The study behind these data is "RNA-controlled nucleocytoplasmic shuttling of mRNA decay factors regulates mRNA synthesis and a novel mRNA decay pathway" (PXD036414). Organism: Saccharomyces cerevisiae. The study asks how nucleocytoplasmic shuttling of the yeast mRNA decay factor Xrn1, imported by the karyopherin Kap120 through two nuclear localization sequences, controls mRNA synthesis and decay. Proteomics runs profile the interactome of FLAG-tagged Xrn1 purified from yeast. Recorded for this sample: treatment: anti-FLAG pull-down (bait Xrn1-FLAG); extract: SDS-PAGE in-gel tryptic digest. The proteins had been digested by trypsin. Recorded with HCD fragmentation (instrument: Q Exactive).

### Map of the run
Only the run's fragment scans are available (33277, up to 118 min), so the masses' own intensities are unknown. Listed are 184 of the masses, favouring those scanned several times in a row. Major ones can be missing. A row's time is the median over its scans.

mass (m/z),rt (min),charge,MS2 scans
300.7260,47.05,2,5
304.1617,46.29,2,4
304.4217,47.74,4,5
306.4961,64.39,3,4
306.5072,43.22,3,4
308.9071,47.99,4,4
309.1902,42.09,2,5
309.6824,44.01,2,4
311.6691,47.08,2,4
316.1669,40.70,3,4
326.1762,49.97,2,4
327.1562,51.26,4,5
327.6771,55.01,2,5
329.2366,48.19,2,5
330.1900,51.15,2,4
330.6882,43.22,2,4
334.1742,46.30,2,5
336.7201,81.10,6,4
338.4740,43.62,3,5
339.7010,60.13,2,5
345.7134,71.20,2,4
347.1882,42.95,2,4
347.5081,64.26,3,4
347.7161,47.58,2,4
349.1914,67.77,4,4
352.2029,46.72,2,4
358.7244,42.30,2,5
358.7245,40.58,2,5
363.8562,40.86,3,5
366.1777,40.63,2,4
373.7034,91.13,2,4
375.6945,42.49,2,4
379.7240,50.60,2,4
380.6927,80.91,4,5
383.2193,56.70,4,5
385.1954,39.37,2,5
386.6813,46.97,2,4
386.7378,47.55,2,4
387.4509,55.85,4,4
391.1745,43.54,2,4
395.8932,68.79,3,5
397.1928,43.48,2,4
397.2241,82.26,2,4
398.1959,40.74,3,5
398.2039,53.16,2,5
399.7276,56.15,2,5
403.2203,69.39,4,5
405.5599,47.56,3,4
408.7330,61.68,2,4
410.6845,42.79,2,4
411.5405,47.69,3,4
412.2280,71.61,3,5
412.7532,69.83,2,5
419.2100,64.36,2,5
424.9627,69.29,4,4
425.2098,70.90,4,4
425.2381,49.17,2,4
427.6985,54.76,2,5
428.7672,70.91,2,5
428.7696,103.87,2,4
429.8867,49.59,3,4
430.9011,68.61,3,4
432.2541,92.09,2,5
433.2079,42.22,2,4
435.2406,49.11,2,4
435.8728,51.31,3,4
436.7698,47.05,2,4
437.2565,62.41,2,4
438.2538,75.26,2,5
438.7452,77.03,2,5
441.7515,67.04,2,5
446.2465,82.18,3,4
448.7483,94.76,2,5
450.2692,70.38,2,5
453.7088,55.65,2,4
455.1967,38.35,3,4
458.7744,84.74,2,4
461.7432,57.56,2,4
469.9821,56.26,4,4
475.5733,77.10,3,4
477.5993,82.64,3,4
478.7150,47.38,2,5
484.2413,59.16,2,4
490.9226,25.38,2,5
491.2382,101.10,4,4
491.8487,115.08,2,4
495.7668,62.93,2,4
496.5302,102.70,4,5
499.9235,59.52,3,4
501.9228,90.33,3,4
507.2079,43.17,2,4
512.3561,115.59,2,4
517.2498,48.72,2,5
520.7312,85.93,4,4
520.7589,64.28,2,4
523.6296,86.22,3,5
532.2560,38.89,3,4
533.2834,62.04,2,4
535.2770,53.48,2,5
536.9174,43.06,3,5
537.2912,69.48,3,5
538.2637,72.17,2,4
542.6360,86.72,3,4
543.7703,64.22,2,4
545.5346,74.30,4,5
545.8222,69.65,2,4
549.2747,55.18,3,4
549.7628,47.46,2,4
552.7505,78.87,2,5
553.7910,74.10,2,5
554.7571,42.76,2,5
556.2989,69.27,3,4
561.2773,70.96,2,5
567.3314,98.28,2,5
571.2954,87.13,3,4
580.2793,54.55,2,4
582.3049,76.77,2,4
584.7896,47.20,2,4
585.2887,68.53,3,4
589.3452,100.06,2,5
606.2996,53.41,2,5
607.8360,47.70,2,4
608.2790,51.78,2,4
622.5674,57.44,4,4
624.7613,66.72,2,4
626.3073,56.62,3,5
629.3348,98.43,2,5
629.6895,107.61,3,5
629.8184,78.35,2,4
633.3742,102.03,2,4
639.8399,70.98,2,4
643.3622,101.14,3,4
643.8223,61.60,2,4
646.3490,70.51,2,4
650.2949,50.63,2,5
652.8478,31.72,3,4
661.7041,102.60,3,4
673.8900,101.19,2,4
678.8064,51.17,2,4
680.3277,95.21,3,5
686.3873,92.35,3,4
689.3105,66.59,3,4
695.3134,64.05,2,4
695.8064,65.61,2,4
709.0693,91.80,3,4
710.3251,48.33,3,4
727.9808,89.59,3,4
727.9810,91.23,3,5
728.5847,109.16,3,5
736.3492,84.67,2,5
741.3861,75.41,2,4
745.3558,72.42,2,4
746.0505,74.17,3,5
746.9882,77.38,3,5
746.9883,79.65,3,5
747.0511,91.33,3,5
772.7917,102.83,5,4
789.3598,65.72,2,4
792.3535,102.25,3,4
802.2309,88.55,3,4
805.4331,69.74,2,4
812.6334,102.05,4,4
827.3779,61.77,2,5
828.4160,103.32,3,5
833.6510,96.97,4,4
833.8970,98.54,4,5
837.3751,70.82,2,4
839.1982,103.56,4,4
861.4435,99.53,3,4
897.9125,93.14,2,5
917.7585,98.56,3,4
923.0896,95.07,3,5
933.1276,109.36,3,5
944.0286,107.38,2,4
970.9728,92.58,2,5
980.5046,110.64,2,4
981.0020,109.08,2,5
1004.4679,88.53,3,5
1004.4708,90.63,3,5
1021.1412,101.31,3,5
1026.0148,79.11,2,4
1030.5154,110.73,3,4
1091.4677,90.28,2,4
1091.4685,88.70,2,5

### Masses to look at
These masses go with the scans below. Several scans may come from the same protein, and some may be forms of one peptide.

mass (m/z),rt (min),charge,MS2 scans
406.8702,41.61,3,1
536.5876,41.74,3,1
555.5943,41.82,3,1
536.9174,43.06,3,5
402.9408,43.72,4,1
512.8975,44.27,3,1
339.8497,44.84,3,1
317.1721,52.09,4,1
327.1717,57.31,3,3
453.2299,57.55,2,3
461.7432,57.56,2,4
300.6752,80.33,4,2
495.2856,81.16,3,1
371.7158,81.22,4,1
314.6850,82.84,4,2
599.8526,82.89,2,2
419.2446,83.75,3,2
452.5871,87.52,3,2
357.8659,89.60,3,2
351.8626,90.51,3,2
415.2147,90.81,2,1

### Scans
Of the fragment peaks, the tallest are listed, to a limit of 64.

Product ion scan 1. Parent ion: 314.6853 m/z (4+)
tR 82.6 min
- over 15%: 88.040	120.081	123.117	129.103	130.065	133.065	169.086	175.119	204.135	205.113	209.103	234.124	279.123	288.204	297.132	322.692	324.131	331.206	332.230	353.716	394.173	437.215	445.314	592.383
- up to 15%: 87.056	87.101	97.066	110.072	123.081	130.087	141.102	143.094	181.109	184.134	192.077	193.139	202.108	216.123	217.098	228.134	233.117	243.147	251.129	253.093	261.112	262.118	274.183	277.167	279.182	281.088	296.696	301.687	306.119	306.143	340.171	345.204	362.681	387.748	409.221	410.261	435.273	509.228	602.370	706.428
Putative peptide: AHDLLNFIK[Carbamidomethyl]K (70%); or another sequence or form (30%)
Fragment assignments: [(324.131, "b(3)"), (120.081, "immonium F"), (437.215, "b(4)"), (209.103, "b(2)"), (353.716, "y(5)²⁺"), (234.124, "internal NF-CO"), (445.314, "y(3)"), (592.383, "y(4)"), (129.103, "y(1)-H2O"), (88.040, "immonium D"), (332.230, "y(2)"), (345.204, "y(5)-NH3²⁺"), (409.221, "a(4)"), (110.072, "immonium H"), (296.696, "y(4)²⁺"), (253.093, "internal HD"), (87.056, "immonium N"), (262.118, "internal NF"), (306.119, "b(3)-H2O"), (410.261, "y(6)²⁺"), (181.109, "a(2)"), (706.428, "y(5)"), (228.134, "internal LN"), (130.087, "y(1)-NH3")]

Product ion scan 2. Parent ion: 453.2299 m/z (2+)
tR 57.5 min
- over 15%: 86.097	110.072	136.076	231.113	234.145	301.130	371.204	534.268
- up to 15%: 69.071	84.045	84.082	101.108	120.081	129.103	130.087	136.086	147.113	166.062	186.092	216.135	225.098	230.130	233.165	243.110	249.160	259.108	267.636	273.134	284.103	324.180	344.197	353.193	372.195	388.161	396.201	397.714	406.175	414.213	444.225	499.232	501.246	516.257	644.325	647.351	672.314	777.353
Putative peptide: [Gln->pyro-Glu]-QFIYHSK (99%)
Fragment assignments: [(86.097, "immonium L/I"), (534.268, "y(4)"), (231.113, "a(2)"), (371.204, "y(3)"), (234.145, "y(2)"), (301.130, "internal YH"), (136.076, "immonium Y"), (110.072, "immonium H"), (324.180, "y(5)²⁺"), (120.081, "immonium F"), (647.351, "y(5)"), (84.082, "immonium K-NH3"), (516.257, "y(4)-H2O"), (225.098, "internal HS"), (353.193, "y(3)-H2O"), (372.195, "b(3)"), (129.103, "y(1)-H2O"), (344.197, "a(3)"), (147.113, "y(1)"), (259.108, "b(2)"), (388.161, "internal YHS"), (273.134, "internal YH-CO"), (414.213, "internal IYH"), (267.636, "y(4)²⁺"), (216.135, "y(2)-H2O"), (444.225, "p-H2O²⁺"), (130.087, "y(1)-NH3"), (672.314, "b(5)"), (101.108, "immonium K"), (84.045, "a(1)"), (397.714, "y(6)²⁺"), (501.246, "internal IYHS")]

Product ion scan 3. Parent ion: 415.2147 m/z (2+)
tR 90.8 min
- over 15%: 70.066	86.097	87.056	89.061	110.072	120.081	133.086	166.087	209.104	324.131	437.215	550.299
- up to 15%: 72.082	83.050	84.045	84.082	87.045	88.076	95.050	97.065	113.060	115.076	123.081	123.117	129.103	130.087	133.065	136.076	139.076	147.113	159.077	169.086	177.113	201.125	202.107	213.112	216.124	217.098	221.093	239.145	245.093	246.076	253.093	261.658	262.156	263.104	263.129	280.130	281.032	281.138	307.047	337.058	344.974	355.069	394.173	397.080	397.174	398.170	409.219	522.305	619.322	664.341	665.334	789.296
Putative peptide: AHDLLNF (90%)
Fragment assignments: [(86.097, "immonium L/I"), (120.081, "immonium F"), (437.215, "b(4)"), (166.087, "y(1)"), (324.131, "b(3)"), (110.072, "immonium H"), (550.299, "b(5)"), (87.056, "immonium N"), (209.104, "b(2)"), (263.104, "y(2)-NH3"), (409.219, "a(4)"), (522.305, "a(5)"), (280.130, "y(2)"), (253.093, "internal HD"), (664.341, "b(6)")]

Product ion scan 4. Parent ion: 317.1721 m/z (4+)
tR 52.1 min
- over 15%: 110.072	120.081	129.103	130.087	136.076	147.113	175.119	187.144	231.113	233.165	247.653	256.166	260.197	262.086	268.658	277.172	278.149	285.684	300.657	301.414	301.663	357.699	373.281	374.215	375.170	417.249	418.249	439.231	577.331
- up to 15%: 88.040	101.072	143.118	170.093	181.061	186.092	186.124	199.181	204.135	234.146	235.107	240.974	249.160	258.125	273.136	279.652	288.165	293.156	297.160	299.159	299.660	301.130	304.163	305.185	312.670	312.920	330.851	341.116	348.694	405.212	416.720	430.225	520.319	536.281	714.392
Putative peptide: QFIYHSK[Carbamidomethyl]ASK (60%); or QFIYH[Carbamidomethyl]SKASK (15%); or another sequence or form (25%)
Fragment assignments (best match): [(147.113, "y(1)"), (120.081, "immonium F"), (129.103, "y(1)-H2O"), (130.087, "y(1)-NH3"), (136.076, "immonium Y"), (439.231, "y(7)²⁺"), (110.072, "immonium H"), (357.699, "y(6)²⁺"), (577.331, "y(5)"), (293.156, "y(7)³⁺"), (348.694, "y(6)-H2O²⁺"), (430.225, "y(7)-H2O²⁺"), (330.851, "y(8)³⁺"), (101.072, "a(1)"), (312.920, "p-H2O⁴⁺ 13C"), (234.146, "y(2)"), (305.185, "y(3)"), (714.392, "y(6)"), (312.670, "p-H2O⁴⁺"), (258.125, "b(2)-H2O")]

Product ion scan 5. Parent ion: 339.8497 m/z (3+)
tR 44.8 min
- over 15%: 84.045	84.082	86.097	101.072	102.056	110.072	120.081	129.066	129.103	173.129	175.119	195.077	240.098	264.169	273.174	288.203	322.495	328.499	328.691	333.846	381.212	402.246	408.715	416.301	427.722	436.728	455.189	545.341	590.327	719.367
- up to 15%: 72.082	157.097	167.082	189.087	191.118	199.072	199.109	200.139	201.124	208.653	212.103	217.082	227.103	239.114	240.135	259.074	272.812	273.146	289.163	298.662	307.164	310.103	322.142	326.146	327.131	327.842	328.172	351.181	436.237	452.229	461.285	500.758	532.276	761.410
Putative peptide: QQSEEKLR (99%)
Fragment assignments: [(333.846, "p-H2O³⁺"), (84.045, "immonium E-H2O"), (86.097, "immonium L/I"), (436.728, "y(7)-NH3²⁺"), (381.212, "y(6)²⁺"), (288.203, "y(2)"), (264.169, "y(4)-H2O²⁺"), (175.119, "y(1)"), (328.691, "y(5)-H2O²⁺"), (102.056, "immonium E"), (84.082, "immonium K-NH3"), (545.341, "y(4)"), (416.301, "y(3)"), (455.189, "b(4)-H2O"), (240.098, "b(2)-NH3"), (273.174, "y(4)²⁺"), (101.072, "a(1)"), (217.082, "internal SE"), (436.237, "y(7)-H2O²⁺"), (189.087, "internal SE-CO"), (208.653, "y(3)²⁺"), (200.139, "y(3)-NH3²⁺"), (239.114, "b(2)-H2O"), (327.131, "b(3)-NH3"), (199.072, "internal SE-H2O"), (326.146, "b(3)-H2O"), (761.410, "y(6)")]

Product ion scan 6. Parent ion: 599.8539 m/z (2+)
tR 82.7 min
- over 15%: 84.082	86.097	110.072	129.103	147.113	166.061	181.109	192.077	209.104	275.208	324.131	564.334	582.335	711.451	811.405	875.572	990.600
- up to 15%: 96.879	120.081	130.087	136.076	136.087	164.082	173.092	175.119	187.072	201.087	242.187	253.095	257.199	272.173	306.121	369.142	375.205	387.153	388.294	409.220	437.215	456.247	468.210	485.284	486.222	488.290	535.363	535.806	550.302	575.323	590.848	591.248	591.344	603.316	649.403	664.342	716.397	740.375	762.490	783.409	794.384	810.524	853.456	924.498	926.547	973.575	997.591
Relative to scan 3, this peptide measures about 369.28 Da heavier. The peaks in common include scan 3's b(2), b(3), b(4), b(5) and b(6). Shifted by that mass: that scan's y(1) to 535.363 (y(4) here), y(2) to 649.403 (y(5) here).
Putative peptide: AHDLLNFIKK (99%)
Fragment assignments: [(209.104, "b(2)"), (990.600, "y(8)"), (129.103, "y(1)-H2O"), (564.334, "y(9)²⁺"), (324.131, "b(3)"), (275.208, "y(2)"), (86.097, "immonium L/I"), (181.109, "a(2)"), (147.113, "y(1)"), (84.082, "immonium K-NH3"), (875.572, "y(7)"), (811.405, "b(7)"), (110.072, "immonium H"), (924.498, "b(8)"), (762.490, "y(6)"), (120.081, "immonium F"), (437.215, "b(4)"), (664.342, "b(6)"), (649.403, "y(5)"), (130.087, "y(1)-NH3"), (550.302, "b(5)"), (375.205, "internal LNF"), (253.095, "internal HD"), (257.199, "y(2)-H2O"), (306.121, "b(3)-H2O"), (388.294, "y(3)"), (535.363, "y(4)"), (591.344, "p-NH3²⁺"), (242.187, "internal IK"), (590.848, "p-H2O²⁺"), (488.290, "internal LLNF"), (794.384, "b(7)-NH3"), (973.575, "y(8)-NH3"), (409.220, "a(4)"), (456.247, "internal DLLN")]

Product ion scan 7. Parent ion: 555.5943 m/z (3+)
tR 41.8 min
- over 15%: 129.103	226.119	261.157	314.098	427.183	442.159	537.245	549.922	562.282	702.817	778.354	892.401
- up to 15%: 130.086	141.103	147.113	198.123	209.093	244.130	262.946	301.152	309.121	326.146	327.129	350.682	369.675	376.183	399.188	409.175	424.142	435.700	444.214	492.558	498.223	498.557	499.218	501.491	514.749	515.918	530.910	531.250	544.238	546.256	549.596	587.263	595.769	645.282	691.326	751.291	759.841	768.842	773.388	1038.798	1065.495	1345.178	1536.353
Putative peptide: KD[Carbamidomethyl]TNEKNSESVDNK (50%); or [Carbamidomethyl]-KDTNEKNSESVDNK (20%); or another sequence or form (30%)
Fragment assignments (best match): [(129.103, "y(1)-H2O"), (261.157, "y(2)"), (549.922, "p-NH3³⁺"), (702.817, "b(12)²⁺"), (562.282, "y(5)"), (892.401, "y(8)"), (778.354, "y(7)"), (691.326, "y(6)"), (244.130, "y(2)-NH3"), (773.388, "b(6)"), (645.282, "b(5)"), (130.086, "y(1)-NH3"), (435.700, "b(7)-NH3²⁺"), (376.183, "y(3)"), (768.842, "y(13)²⁺"), (444.214, "b(7)²⁺"), (549.596, "p-H2O³⁺"), (147.113, "y(1)"), (595.769, "b(10)²⁺"), (587.263, "b(10)-NH3²⁺"), (759.841, "b(13)²⁺"), (499.218, "b(4)-NH3"), (301.152, "b(2)")]

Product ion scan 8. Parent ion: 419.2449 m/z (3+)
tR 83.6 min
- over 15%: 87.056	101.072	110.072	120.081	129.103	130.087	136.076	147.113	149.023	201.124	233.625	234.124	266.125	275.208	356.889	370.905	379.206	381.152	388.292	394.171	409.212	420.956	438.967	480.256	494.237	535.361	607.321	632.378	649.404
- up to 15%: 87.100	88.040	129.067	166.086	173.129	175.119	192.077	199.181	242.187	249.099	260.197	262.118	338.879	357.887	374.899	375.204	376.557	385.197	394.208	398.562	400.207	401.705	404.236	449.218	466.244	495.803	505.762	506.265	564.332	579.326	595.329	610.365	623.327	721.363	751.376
Against scan 6, the neutral mass is about 57.02 Da heavier. The peaks in common include that scan's y(1), y(2), y(3), y(4), y(5) and y(9)²⁺. Moved by the same mass: that scan's b(2) to 266.125, b(3) to 381.152, b(4) to 494.237, b(5) to 607.321, b(6) to 721.363.
Putative peptide: [Carbamidomethyl]-AHDLLNFIKK (70%); or AH[Carbamidomethyl]DLLNFIKK (15%); or another sequence or form (15%)
Fragment assignments (best match): [(494.237, "b(4)"), (120.081, "immonium F"), (129.103, "y(1)-H2O"), (381.152, "b(3)"), (101.072, "a(1)"), (147.113, "y(1)"), (649.404, "y(5)"), (275.208, "y(2)"), (535.361, "y(4)"), (87.056, "immonium N"), (388.292, "y(3)"), (632.378, "y(5)-NH3"), (607.321, "b(5)"), (130.087, "y(1)-NH3"), (266.125, "b(2)"), (110.072, "immonium H"), (466.244, "a(4)"), (579.326, "a(5)"), (375.204, "internal LNF"), (564.332, "y(9)²⁺"), (721.363, "b(6)"), (129.067, "b(1)"), (376.557, "y(9)³⁺"), (495.803, "y(8)²⁺"), (88.040, "immonium D")]

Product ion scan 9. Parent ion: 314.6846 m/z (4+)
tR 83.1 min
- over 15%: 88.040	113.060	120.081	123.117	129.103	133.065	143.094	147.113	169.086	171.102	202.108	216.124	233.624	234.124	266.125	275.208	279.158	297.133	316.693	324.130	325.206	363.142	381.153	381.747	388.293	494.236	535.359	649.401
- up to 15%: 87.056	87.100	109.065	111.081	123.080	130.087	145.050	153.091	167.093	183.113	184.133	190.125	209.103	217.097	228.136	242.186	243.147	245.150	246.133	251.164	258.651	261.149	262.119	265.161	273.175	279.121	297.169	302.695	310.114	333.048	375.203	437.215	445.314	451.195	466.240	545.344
Putative peptide: AH[Carbamidomethyl]DLLNFIKK (45%); or [Carbamidomethyl]-AHDLLNFIKK (15%); or AHD[Carbamidomethyl]LLNFIKK (10%); or another sequence or form (30%)
Fragment assignments (best match): [(381.153, "b(3)"), (129.103, "y(1)-H2O"), (120.081, "immonium F"), (494.236, "b(4)"), (266.125, "b(2)"), (325.206, "y(5)²⁺"), (535.359, "y(4)"), (381.747, "y(6)²⁺"), (147.113, "y(1)"), (388.293, "y(3)"), (275.208, "y(2)"), (363.142, "b(3)-H2O"), (649.401, "y(5)"), (316.693, "y(5)-NH3²⁺"), (88.040, "immonium D"), (375.203, "internal LNF"), (87.056, "immonium N"), (130.087, "y(1)-NH3"), (466.240, "a(4)")]

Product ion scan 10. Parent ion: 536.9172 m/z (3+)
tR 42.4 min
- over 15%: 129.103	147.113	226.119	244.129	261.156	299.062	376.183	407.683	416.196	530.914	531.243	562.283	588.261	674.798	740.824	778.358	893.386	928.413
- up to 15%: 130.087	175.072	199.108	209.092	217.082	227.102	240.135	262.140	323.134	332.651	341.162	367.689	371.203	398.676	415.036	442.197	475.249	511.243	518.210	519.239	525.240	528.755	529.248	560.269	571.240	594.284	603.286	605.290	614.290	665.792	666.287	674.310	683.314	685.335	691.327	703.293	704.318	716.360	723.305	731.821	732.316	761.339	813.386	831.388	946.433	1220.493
Putative peptide: KDTNEKN[Deamidated]SESVDNK (99%)
Fragment assignments: [(129.103, "y(1)-H2O"), (261.156, "y(2)"), (531.243, "p-NH3³⁺"), (778.358, "y(7)"), (740.824, "y(13)²⁺"), (893.386, "y(8)"), (674.798, "b(12)²⁺"), (416.196, "b(7)²⁺"), (562.283, "y(5)"), (244.129, "b(2)"), (147.113, "y(1)"), (407.683, "b(7)-NH3²⁺"), (226.119, "b(2)-H2O"), (588.261, "b(5)"), (530.914, "p-H2O³⁺"), (376.183, "y(3)"), (691.327, "y(6)"), (716.360, "b(6)"), (666.287, "b(12)-NH3²⁺"), (571.240, "b(5)-NH3"), (130.087, "y(1)-NH3"), (683.314, "y(12)²⁺"), (732.316, "y(13)-NH3²⁺"), (227.102, "b(2)-NH3"), (665.792, "b(12)-H2O²⁺"), (761.339, "y(7)-NH3"), (442.197, "b(4)-NH3"), (731.821, "b(13)²⁺"), (475.249, "y(4)"), (511.243, "y(9)²⁺"), (723.305, "b(13)-NH3²⁺"), (217.082, "internal DT"), (831.388, "b(7)"), (560.269, "a(5)")]

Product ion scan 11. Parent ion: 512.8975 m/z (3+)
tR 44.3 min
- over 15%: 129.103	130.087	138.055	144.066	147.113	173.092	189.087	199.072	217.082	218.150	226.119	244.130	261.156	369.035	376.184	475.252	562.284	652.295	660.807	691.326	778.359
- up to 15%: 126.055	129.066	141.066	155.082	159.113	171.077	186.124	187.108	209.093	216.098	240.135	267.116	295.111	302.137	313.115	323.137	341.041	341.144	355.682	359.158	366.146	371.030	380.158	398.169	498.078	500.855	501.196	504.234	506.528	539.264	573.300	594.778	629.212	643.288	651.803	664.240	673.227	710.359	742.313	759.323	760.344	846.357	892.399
Against scan 10, this peptide measures about 72.06 Da lighter. Shared peaks include scan 10's y(1), y(2), y(3), y(4), y(5), y(6) and y(7). Shifted by that mass: scan 10's b(7) to 759.323 (b(6) here).
Putative peptide: DTNEK[Carbamidomethyl]NSESVDNK (70%); or another sequence or form (30%)
Fragment assignments: [(261.156, "y(2)"), (562.284, "y(5)"), (129.103, "y(1)-H2O"), (189.087, "a(2)"), (376.184, "y(3)"), (217.082, "b(2)"), (660.807, "y(11)²⁺"), (147.113, "y(1)"), (475.252, "y(4)"), (199.072, "b(2)-H2O"), (778.359, "y(7)"), (130.087, "y(1)-NH3"), (244.130, "y(2)-NH3"), (691.326, "y(6)"), (652.295, "y(11)-NH3²⁺"), (187.108, "internal SV"), (892.399, "y(8)"), (159.113, "internal SV-CO"), (594.778, "y(10)-H2O²⁺"), (539.264, "y(9)²⁺"), (759.323, "b(6)"), (760.344, "y(7)-H2O"), (359.158, "y(3)-NH3"), (651.803, "y(11)-H2O²⁺"), (216.098, "internal TN"), (313.115, "b(3)-H2O"), (302.137, "internal SVD"), (846.357, "b(7)")]

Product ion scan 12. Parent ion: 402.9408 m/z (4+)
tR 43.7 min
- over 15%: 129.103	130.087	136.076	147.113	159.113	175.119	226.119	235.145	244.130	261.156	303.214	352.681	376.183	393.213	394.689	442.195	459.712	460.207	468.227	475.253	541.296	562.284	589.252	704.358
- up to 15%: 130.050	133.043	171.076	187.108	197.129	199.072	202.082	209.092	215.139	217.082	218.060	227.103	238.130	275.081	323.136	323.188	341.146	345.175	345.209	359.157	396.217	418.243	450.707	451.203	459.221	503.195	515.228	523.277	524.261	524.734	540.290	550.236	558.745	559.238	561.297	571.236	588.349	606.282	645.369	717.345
Same neutral mass as scan 10, in a different charge state. A modification may sit on another residue here, which would move the fragments between the two sites. The peaks in common include scan 10's b(2), y(1), y(2), y(3), y(4) and y(5).
Putative peptide: KDTN[Deamidated]EKNSESVDNK (95%)
Fragment assignments: [(129.103, "y(1)-H2O"), (376.183, "y(3)"), (562.284, "y(5)"), (261.156, "y(2)"), (147.113, "y(1)"), (460.207, "b(4)"), (475.253, "y(4)"), (459.712, "b(8)²⁺"), (244.130, "b(2)"), (226.119, "b(2)-H2O"), (159.113, "internal SV-CO"), (442.195, "b(4)-H2O"), (130.087, "y(1)-NH3"), (589.252, "b(5)"), (717.345, "b(6)"), (199.072, "internal DT-H2O"), (451.203, "b(8)-NH3²⁺"), (217.082, "internal DT"), (559.238, "b(10)-NH3²⁺"), (187.108, "internal SV"), (450.707, "b(8)-H2O²⁺"), (359.157, "y(3)-NH3"), (202.082, "internal NS"), (571.236, "b(5)-H2O"), (238.130, "y(4)²⁺"), (558.745, "b(10)-H2O²⁺"), (515.228, "b(9)-H2O²⁺"), (227.103, "b(2)-NH3"), (345.175, "b(3)"), (459.221, "internal EKNS")]

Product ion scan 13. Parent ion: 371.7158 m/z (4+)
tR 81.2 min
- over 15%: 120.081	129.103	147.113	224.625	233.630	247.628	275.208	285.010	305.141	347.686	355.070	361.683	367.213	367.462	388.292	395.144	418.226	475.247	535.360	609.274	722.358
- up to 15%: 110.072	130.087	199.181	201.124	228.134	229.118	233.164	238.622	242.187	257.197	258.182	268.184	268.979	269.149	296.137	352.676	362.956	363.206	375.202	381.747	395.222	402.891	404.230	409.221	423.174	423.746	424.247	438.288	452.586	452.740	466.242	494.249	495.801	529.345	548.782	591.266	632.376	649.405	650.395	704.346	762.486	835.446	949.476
Relative to scan 6, the neutral mass is about 285.14 Da heavier. The peaks in common include that scan's y(1), y(2), y(3), y(4), y(5) and y(6). Shifted by that mass: scan 6's b(2) to 494.249 (b(4) here), b(3) to 609.274 (b(5) here), b(4) to 722.358 (b(6) here), b(5) to 835.446 (b(7) here).
Putative peptide: ERAHDLLNFIKK (99%)
Fragment assignments: [(120.081, "immonium F"), (305.141, "b(5)²⁺"), (361.683, "b(6)²⁺"), (129.103, "y(1)-H2O"), (475.247, "b(8)²⁺"), (275.208, "y(2)"), (418.226, "b(7)²⁺"), (609.274, "b(5)"), (367.213, "p-H2O⁴⁺"), (367.462, "p-NH3⁴⁺"), (147.113, "y(1)"), (388.292, "y(3)"), (247.628, "b(4)²⁺"), (535.360, "y(4)"), (722.358, "b(6)"), (201.124, "internal DL-CO"), (130.087, "y(1)-NH3"), (268.184, "y(4)²⁺"), (296.137, "b(5)-H2O²⁺"), (110.072, "immonium H"), (649.405, "y(5)"), (242.187, "internal IK"), (466.242, "b(8)-H2O²⁺"), (762.486, "y(6)"), (375.202, "internal LNF"), (352.676, "b(6)-H2O²⁺"), (494.249, "b(4)"), (548.782, "b(9)²⁺"), (257.197, "y(2)-H2O"), (258.182, "y(2)-NH3"), (238.622, "b(4)-H2O²⁺"), (229.118, "internal DL"), (835.446, "b(7)"), (409.221, "b(7)-H2O²⁺"), (495.801, "y(8)²⁺"), (438.288, "y(7)²⁺"), (381.747, "y(6)²⁺"), (704.346, "b(6)-H2O"), (228.134, "internal LN"), (632.376, "y(5)-NH3"), (591.266, "b(5)-H2O")]

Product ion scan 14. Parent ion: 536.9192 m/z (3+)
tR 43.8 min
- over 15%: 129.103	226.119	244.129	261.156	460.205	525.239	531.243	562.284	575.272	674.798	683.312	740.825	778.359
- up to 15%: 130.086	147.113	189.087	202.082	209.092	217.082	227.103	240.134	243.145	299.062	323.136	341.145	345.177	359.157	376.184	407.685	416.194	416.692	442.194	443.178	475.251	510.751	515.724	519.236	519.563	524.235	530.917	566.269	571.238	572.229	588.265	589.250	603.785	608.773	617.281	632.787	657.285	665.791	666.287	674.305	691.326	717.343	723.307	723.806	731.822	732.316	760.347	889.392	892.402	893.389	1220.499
Same neutral mass as scan 12, in a different charge state and at about the same time. Recurring here: that scan's b(4), b(5), b(6), y(1), y(2), y(3), y(4) and y(5).
Putative peptide: KDTN[Deamidated]EKNSESVDNK (99%)
Fragment assignments: [(129.103, "y(1)-H2O"), (261.156, "y(2)"), (531.243, "p-NH3³⁺"), (674.798, "b(12)²⁺"), (740.825, "y(13)²⁺"), (562.284, "y(5)"), (778.359, "y(7)"), (244.129, "b(2)"), (226.119, "b(2)-H2O"), (460.205, "b(4)"), (575.272, "y(10)²⁺"), (683.312, "y(12)²⁺"), (732.316, "y(13)-NH3²⁺"), (892.402, "y(8)"), (147.113, "y(1)"), (691.326, "y(6)"), (717.343, "b(6)"), (530.917, "p-H2O³⁺"), (589.250, "b(5)"), (666.287, "b(12)-NH3²⁺"), (632.787, "y(11)²⁺"), (376.184, "y(3)"), (407.685, "b(7)-NH3²⁺"), (130.086, "y(1)-NH3"), (566.269, "y(10)-H2O²⁺"), (731.822, "b(13)²⁺"), (665.791, "b(12)-H2O²⁺"), (442.194, "b(4)-H2O"), (227.103, "b(2)-NH3"), (510.751, "y(9)²⁺"), (217.082, "internal DT"), (443.178, "b(4)-NH3"), (416.692, "b(7)²⁺ 13C"), (723.806, "b(13)-NH3²⁺ 13C"), (345.177, "b(3)"), (617.281, "b(11)²⁺"), (723.307, "b(13)-NH3²⁺"), (524.235, "b(9)²⁺"), (416.194, "b(7)²⁺"), (760.347, "y(7)-H2O"), (189.087, "internal DT-CO"), (202.082, "internal NS"), (571.238, "b(5)-H2O"), (475.251, "y(4)"), (674.305, "y(6)-NH3"), (608.773, "b(11)-NH3²⁺"), (359.157, "y(3)-NH3"), (515.724, "b(9)-NH3²⁺"), (243.145, "y(2)-H2O")]

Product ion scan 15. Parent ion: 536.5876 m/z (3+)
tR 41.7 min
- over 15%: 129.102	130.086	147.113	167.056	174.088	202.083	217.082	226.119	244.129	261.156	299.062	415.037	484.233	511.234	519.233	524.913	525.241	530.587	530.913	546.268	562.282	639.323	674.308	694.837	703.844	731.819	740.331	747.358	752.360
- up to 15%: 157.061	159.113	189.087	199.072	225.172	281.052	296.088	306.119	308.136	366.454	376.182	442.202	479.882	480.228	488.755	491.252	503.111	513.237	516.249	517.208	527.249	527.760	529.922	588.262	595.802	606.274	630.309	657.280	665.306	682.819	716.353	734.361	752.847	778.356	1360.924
Relative to scan 10, the neutral mass is about 0.99 Da lighter. Recurring here: scan 10's b(2), b(5), b(6), y(1), y(2), y(3), y(5) and y(7). Moved by the same mass, divided by the ion's charge: that scan's b(12)²⁺ to 674.308, y(12)²⁺ to 682.819, y(13)²⁺ to 740.331.
Putative peptide: KDTNEKNSESVDNK (99%)
Fragment assignments: [(129.102, "y(1)-H2O"), (530.913, "p-NH3³⁺"), (261.156, "y(2)"), (674.308, "b(12)²⁺"), (530.587, "p-H2O³⁺"), (562.282, "y(5)"), (147.113, "y(1)"), (740.331, "y(13)²⁺"), (226.119, "b(2)-H2O"), (731.819, "y(13)-NH3²⁺"), (130.086, "y(1)-NH3"), (244.129, "b(2)"), (682.819, "y(12)²⁺"), (716.353, "b(6)"), (588.262, "b(5)"), (376.182, "y(3)"), (665.306, "b(12)-H2O²⁺"), (778.356, "y(7)")]

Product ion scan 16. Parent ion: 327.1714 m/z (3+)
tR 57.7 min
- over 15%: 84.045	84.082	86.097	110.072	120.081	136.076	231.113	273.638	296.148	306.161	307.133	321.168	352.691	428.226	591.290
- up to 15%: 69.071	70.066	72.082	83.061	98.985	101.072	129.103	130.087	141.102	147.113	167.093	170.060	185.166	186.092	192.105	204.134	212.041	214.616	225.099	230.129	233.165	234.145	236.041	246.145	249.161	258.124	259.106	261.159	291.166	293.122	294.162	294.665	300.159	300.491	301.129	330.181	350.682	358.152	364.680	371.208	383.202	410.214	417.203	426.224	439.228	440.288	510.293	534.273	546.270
Putative peptide: QFIYH[Carbamidomethyl]SK (70%); or another sequence or form (30%)
Fragment assignments: [(86.097, "immonium L/I"), (120.081, "immonium F"), (136.076, "immonium Y"), (321.168, "p-H2O³⁺"), (296.148, "y(4)²⁺"), (84.082, "immonium K-NH3"), (84.045, "immonium Q-NH3"), (591.290, "y(4)"), (428.226, "y(3)"), (352.691, "y(5)²⁺"), (110.072, "immonium H"), (129.103, "y(1)-H2O"), (371.208, "b(3)-H2O"), (358.152, "internal YH[Carbamidomethyl]"), (233.165, "internal FI-CO"), (258.124, "b(2)-H2O"), (234.145, "y(2)"), (214.616, "y(3)²⁺"), (147.113, "y(1)"), (101.072, "a(1)"), (417.203, "b(6)²⁺"), (410.214, "y(3)-H2O"), (534.273, "b(4)-H2O"), (130.087, "y(1)-NH3"), (364.680, "b(5)-H2O²⁺"), (259.106, "b(2)-NH3"), (426.224, "y(6)²⁺"), (261.159, "internal FI")]

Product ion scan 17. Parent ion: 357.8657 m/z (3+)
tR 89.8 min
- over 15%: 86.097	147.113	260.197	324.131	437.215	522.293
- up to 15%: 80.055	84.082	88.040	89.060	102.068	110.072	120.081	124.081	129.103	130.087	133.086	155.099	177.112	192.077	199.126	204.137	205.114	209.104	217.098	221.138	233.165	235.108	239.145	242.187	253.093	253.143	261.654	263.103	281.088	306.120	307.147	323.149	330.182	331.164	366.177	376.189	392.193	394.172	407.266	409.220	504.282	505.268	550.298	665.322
Compared with scan 6, the neutral mass is about 127.12 Da lighter. Recurring here: scan 6's b(2), b(3), b(4), b(5) and y(1). Shifted by that mass: scan 6's y(5) to 522.293 (y(4) here).
Putative peptide: AHDLLN[Deamidated]FIK (99%)
Fragment assignments: [(86.097, "immonium L/I"), (324.131, "b(3)"), (437.215, "b(4)"), (522.293, "y(4)"), (147.113, "y(1)"), (260.197, "y(2)"), (263.103, "internal N[Deamidated]F"), (209.104, "b(2)"), (407.266, "y(3)"), (235.108, "internal N[Deamidated]F-CO"), (129.103, "y(1)-H2O"), (409.220, "a(4)"), (120.081, "immonium F"), (130.087, "y(1)-NH3"), (84.082, "immonium K-NH3"), (505.268, "y(4)-NH3"), (306.120, "b(3)-H2O"), (504.282, "y(4)-H2O"), (110.072, "immonium H"), (242.187, "y(2)-H2O"), (550.298, "b(5)"), (253.093, "internal HD"), (88.040, "immonium D"), (366.177, "internal HDL"), (665.322, "b(6)"), (376.189, "internal LN[Deamidated]F"), (204.137, "y(3)²⁺")]

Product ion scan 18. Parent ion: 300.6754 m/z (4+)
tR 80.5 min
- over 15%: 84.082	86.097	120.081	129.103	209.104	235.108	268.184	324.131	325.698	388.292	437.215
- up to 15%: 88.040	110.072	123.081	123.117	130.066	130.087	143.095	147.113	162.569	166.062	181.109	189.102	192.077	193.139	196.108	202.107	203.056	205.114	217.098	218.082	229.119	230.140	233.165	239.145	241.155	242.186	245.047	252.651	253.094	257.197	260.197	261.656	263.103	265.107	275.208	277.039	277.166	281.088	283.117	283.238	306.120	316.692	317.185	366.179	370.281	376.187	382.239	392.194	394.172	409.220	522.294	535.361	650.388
Relative to scan 6, the neutral mass is about 0.98 Da heavier. Shared peaks include that scan's b(2), b(3), b(4), y(1), y(2), y(3) and y(4). Shifted by that mass: that scan's y(5) to 650.388.
Putative peptide: AHDLLN[Deamidated]FIKK (99%)
Fragment assignments: [(86.097, "immonium L/I"), (324.131, "b(3)"), (325.698, "y(5)²⁺"), (235.108, "internal N[Deamidated]F-CO"), (129.103, "y(1)-H2O"), (437.215, "b(4)"), (120.081, "immonium F"), (209.104, "b(2)"), (388.292, "y(3)"), (268.184, "y(4)²⁺"), (84.082, "immonium K-NH3"), (275.208, "y(2)"), (147.113, "y(1)"), (317.185, "y(5)-NH3²⁺"), (650.388, "y(5)"), (535.361, "y(4)"), (306.120, "b(3)-H2O"), (263.103, "internal N[Deamidated]F"), (242.186, "internal IK"), (409.220, "a(4)"), (130.087, "y(1)-NH3"), (382.239, "y(6)²⁺"), (253.094, "internal HD"), (110.072, "immonium H"), (257.197, "y(2)-H2O"), (181.109, "a(2)"), (229.119, "internal DL"), (370.281, "y(3)-H2O"), (88.040, "immonium D"), (366.179, "internal HDL"), (376.187, "internal LN[Deamidated]F"), (162.569, "b(3)²⁺")]

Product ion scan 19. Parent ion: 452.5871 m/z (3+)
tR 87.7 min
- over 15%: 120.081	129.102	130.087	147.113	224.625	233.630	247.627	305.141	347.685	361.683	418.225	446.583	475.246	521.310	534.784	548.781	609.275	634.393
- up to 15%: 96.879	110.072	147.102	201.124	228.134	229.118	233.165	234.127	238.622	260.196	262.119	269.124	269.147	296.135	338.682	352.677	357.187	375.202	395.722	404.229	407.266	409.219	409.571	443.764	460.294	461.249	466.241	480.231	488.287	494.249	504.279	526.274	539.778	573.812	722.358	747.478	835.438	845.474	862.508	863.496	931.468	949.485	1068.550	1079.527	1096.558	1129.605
Against scan 13, this peptide measures about 128.09 Da lighter. Shared peaks include scan 13's b(5)²⁺, b(6), b(6)²⁺, b(7), b(7)²⁺, b(8)²⁺, b(9)²⁺ and y(1). Shifted by that mass: scan 13's y(3) to 260.196 (y(2) here), y(4) to 407.266 (y(3) here), y(5) to 521.310 (y(4) here), y(6) to 634.393 (y(5) here).
Putative peptide: ERAHDLLNFIK (98%)
Fragment assignments: [(475.246, "b(8)²⁺"), (305.141, "b(5)²⁺"), (120.081, "immonium F"), (147.113, "y(1)"), (361.683, "b(6)²⁺"), (130.087, "y(1)-NH3"), (609.275, "b(5)"), (634.393, "y(5)"), (548.781, "b(9)²⁺"), (418.225, "b(7)²⁺"), (247.627, "b(4)²⁺"), (129.102, "y(1)-H2O"), (521.310, "y(4)"), (446.583, "p-H2O³⁺"), (296.135, "b(5)-H2O²⁺"), (494.249, "b(4)"), (949.485, "b(8)"), (747.478, "y(6)"), (466.241, "b(8)-H2O²⁺"), (375.202, "internal LNF"), (722.358, "b(6)"), (1096.558, "b(9)"), (862.508, "y(7)"), (260.196, "y(2)"), (407.266, "y(3)"), (201.124, "internal DL-CO"), (262.119, "internal NF"), (835.438, "b(7)"), (238.622, "b(4)-H2O²⁺"), (110.072, "immonium H"), (228.134, "internal LN"), (488.287, "internal LLNF"), (229.118, "internal DL"), (539.778, "b(9)-H2O²⁺"), (352.677, "b(6)-H2O²⁺"), (409.571, "y(10)³⁺"), (504.279, "y(4)-NH3"), (409.219, "b(7)-H2O²⁺"), (931.468, "b(8)-H2O"), (480.231, "internal RAHD"), (269.124, "b(2)-NH3"), (845.474, "y(7)-NH3"), (357.187, "b(3)"), (1079.527, "b(9)-NH3")]

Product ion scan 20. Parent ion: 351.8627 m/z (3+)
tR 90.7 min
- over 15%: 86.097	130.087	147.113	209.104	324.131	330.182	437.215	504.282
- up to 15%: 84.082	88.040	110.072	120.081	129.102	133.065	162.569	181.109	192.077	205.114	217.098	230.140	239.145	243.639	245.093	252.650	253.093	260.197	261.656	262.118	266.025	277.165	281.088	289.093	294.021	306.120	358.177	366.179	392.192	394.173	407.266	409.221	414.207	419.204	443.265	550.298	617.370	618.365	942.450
Compared with scan 17, this peptide measures about 18.01 Da lighter. Shared peaks include that scan's b(2), b(3), b(4), b(5), y(1), y(2) and y(3). Shifted by that mass: that scan's y(4) to 504.282.
Putative peptide: AHDLLN[Ammonia-loss]FIK (90%)
Fragment assignments: [(86.097, "immonium L/I"), (324.131, "b(3)"), (504.282, "y(4)"), (437.215, "b(4)"), (209.104, "b(2)"), (147.113, "y(1)"), (130.087, "y(1)-NH3"), (245.093, "internal N[Ammonia-loss]F"), (84.082, "immonium K-NH3"), (129.102, "y(1)-H2O"), (409.221, "a(4)"), (306.120, "b(3)-H2O"), (617.370, "y(5)"), (110.072, "immonium H"), (217.098, "internal N[Ammonia-loss]F-CO"), (253.093, "internal HD"), (407.266, "y(3)"), (358.177, "internal LN[Ammonia-loss]F"), (181.109, "a(2)"), (550.298, "b(5)"), (419.204, "b(4)-H2O"), (88.040, "immonium D"), (260.197, "y(2)"), (120.081, "immonium F"), (162.569, "b(3)²⁺"), (366.179, "internal HDL")]

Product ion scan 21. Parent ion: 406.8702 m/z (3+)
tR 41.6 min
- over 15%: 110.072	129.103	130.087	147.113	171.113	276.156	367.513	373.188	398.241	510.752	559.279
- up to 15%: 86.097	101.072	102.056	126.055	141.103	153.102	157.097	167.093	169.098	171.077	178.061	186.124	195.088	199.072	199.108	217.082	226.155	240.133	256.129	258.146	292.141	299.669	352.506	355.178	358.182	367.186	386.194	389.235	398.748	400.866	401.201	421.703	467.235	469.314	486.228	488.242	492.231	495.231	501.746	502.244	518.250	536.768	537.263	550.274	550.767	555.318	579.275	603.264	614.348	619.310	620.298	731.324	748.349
Putative peptide: TPSK[Carbamidomethyl]QQSEEK (90%)
Fragment assignments: [(373.188, "y(9)³⁺"), (559.279, "y(9)²⁺"), (129.103, "y(1)-H2O"), (510.752, "y(8)²⁺"), (147.113, "y(1)"), (276.156, "y(2)"), (171.113, "a(2)"), (130.087, "y(1)-NH3"), (258.146, "a(3)"), (492.231, "y(4)"), (102.056, "immonium E"), (467.235, "y(7)²⁺"), (550.767, "y(9)-NH3²⁺"), (199.108, "b(2)"), (502.244, "y(8)-NH3²⁺"), (401.201, "p-H2O³⁺ 13C"), (400.866, "p-H2O³⁺"), (101.072, "immonium Q"), (748.349, "y(6)"), (199.072, "internal SE-H2O"), (603.264, "y(5)-NH3"), (731.324, "y(6)-NH3"), (501.746, "y(8)-H2O²⁺"), (550.274, "y(9)-H2O²⁺"), (217.082, "internal SE")]

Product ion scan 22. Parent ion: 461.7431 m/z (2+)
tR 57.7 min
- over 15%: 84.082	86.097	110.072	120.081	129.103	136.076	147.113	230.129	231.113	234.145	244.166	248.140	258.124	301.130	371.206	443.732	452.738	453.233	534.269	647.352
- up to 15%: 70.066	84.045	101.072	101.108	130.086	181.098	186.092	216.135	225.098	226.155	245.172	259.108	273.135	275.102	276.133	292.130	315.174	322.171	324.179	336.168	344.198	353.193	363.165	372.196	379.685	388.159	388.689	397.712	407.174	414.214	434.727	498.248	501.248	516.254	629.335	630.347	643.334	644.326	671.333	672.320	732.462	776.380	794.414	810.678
Compared with scan 2, the neutral mass is about 17.03 Da heavier. Shared peaks include scan 2's y(1), y(2), y(3), y(4), y(5), y(5)²⁺ and y(6)²⁺. Shifted by that mass: that scan's b(2) to 276.133.
Putative peptide: QFIYHSK (99%)
Fragment assignments: [(452.738, "p-H2O²⁺"), (86.097, "immonium L/I"), (453.233, "p-NH3²⁺"), (534.269, "y(4)"), (136.076, "immonium Y"), (371.206, "y(3)"), (234.145, "y(2)"), (647.352, "y(5)"), (84.082, "immonium K-NH3"), (110.072, "immonium H"), (301.130, "internal YH"), (258.124, "b(2)-H2O"), (120.081, "immonium F"), (129.103, "y(1)-H2O"), (248.140, "a(2)"), (147.113, "y(1)"), (324.179, "y(5)²⁺"), (353.193, "y(3)-H2O"), (336.168, "b(5)-H2O²⁺"), (216.135, "y(2)-H2O"), (379.685, "b(6)-H2O²⁺"), (101.072, "a(1)"), (516.254, "y(4)-H2O"), (414.214, "internal IYH"), (276.133, "b(2)"), (84.045, "immonium Q-NH3"), (225.098, "internal HS"), (671.333, "b(5)-H2O"), (397.712, "y(6)²⁺"), (388.689, "b(6)²⁺"), (388.159, "internal YHS"), (130.086, "y(1)-NH3"), (776.380, "b(6)"), (259.108, "b(2)-NH3"), (273.135, "internal YH-CO"), (501.248, "internal IYHS"), (794.414, "y(6)"), (372.196, "b(3)-NH3"), (672.320, "b(5)-NH3"), (629.335, "y(5)-H2O"), (101.108, "immonium K"), (315.174, "y(5)-H2O²⁺")]

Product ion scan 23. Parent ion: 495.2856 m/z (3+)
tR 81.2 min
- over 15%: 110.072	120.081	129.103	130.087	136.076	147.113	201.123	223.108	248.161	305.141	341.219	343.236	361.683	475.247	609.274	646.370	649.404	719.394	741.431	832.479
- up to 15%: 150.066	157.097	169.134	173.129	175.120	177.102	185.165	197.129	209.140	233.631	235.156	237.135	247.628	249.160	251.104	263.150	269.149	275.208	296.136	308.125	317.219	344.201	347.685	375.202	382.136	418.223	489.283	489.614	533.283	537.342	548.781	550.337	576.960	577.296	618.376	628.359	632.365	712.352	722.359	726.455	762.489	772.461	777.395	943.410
The same neutral mass as scan 13, in a different charge state and at about the same time. Shared peaks include that scan's b(6)²⁺, b(7)²⁺, b(8)²⁺, b(9)²⁺, y(1), y(2), y(5) and y(6).
Putative peptide: ERAHDLLNFIKK (99%)
Fragment assignments: [(129.103, "y(1)-H2O"), (110.072, "immonium H"), (120.081, "immonium F"), (305.141, "b(5)²⁺"), (147.113, "y(1)"), (361.683, "b(6)²⁺"), (475.247, "b(8)²⁺"), (609.274, "b(5)"), (130.087, "y(1)-NH3"), (649.404, "y(5)"), (275.208, "y(2)"), (418.223, "b(7)²⁺"), (762.489, "y(6)"), (489.614, "p-NH3³⁺"), (722.359, "b(6)"), (375.202, "internal LNF"), (489.283, "p-H2O³⁺"), (548.781, "b(9)²⁺"), (296.136, "b(5)-H2O²⁺"), (247.628, "b(4)²⁺")]
Another precursor seems to contribute: SYGFPVPPK (2+, m/z 496.27): b(2) 251.104, b(3) 308.125, y(3) 341.219, y(5) 537.342, y(7) 741.431

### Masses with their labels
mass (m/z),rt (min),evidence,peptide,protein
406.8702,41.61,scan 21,TPSK[Carbamidomethyl]QQSEEK,XRN1
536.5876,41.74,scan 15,KDTNEKNSESVDNK,XRN1
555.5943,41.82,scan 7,KD[Carbamidomethyl]TNEKNSESVDNK (uncertain),"XRN1, if the peptide is right"
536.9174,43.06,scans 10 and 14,KDTNEKN[Deamidated]SESVDNK,XRN1
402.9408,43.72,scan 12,KDTN[Deamidated]EKNSESVDNK,XRN1
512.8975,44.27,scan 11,DTNEK[Carbamidomethyl]NSESVDNK (uncertain),"XRN1, if the peptide is right"
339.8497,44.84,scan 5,QQSEEKLR,XRN1
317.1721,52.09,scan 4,QFIYHSK[Carbamidomethyl]ASK (uncertain),"XRN1, if the peptide is right"
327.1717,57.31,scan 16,QFIYH[Carbamidomethyl]SK (uncertain),"XRN1, if the peptide is right"
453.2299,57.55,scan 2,[Gln->pyro-Glu]-QFIYHSK,XRN1
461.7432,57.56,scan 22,QFIYHSK,XRN1
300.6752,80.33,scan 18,AHDLLN[Deamidated]FIKK,XRN1
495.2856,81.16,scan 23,ERAHDLLNFIKK,XRN1
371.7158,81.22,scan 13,ERAHDLLNFIKK,XRN1
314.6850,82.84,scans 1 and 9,AHDLLNFIK[Carbamidomethyl]K (uncertain),"XRN1, if the peptide is right"
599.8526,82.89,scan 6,AHDLLNFIKK,XRN1
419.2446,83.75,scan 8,[Carbamidomethyl]-AHDLLNFIKK (site uncertain),XRN1
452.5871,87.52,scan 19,ERAHDLLNFIK,XRN1
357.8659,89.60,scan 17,AHDLLN[Deamidated]FIK,XRN1
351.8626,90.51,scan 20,AHDLLN[Ammonia-loss]FIK,XRN1
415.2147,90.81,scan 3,AHDLLNF,XRN1

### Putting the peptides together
- Scans 2, 3, 5, 6, 8, 10, 12, 13, 14, 15, 17, 18, 19, 20, 21, 22 and 23: 9 peptides of 5'-3' exoribonuclease 1 (XRN1, P22147). These scans cover residues 1238-1244, 1269-1280 and 1282-1306 of its 1528 residues. Scans 1, 4, 7, 9, 11 and 16 may belong here too.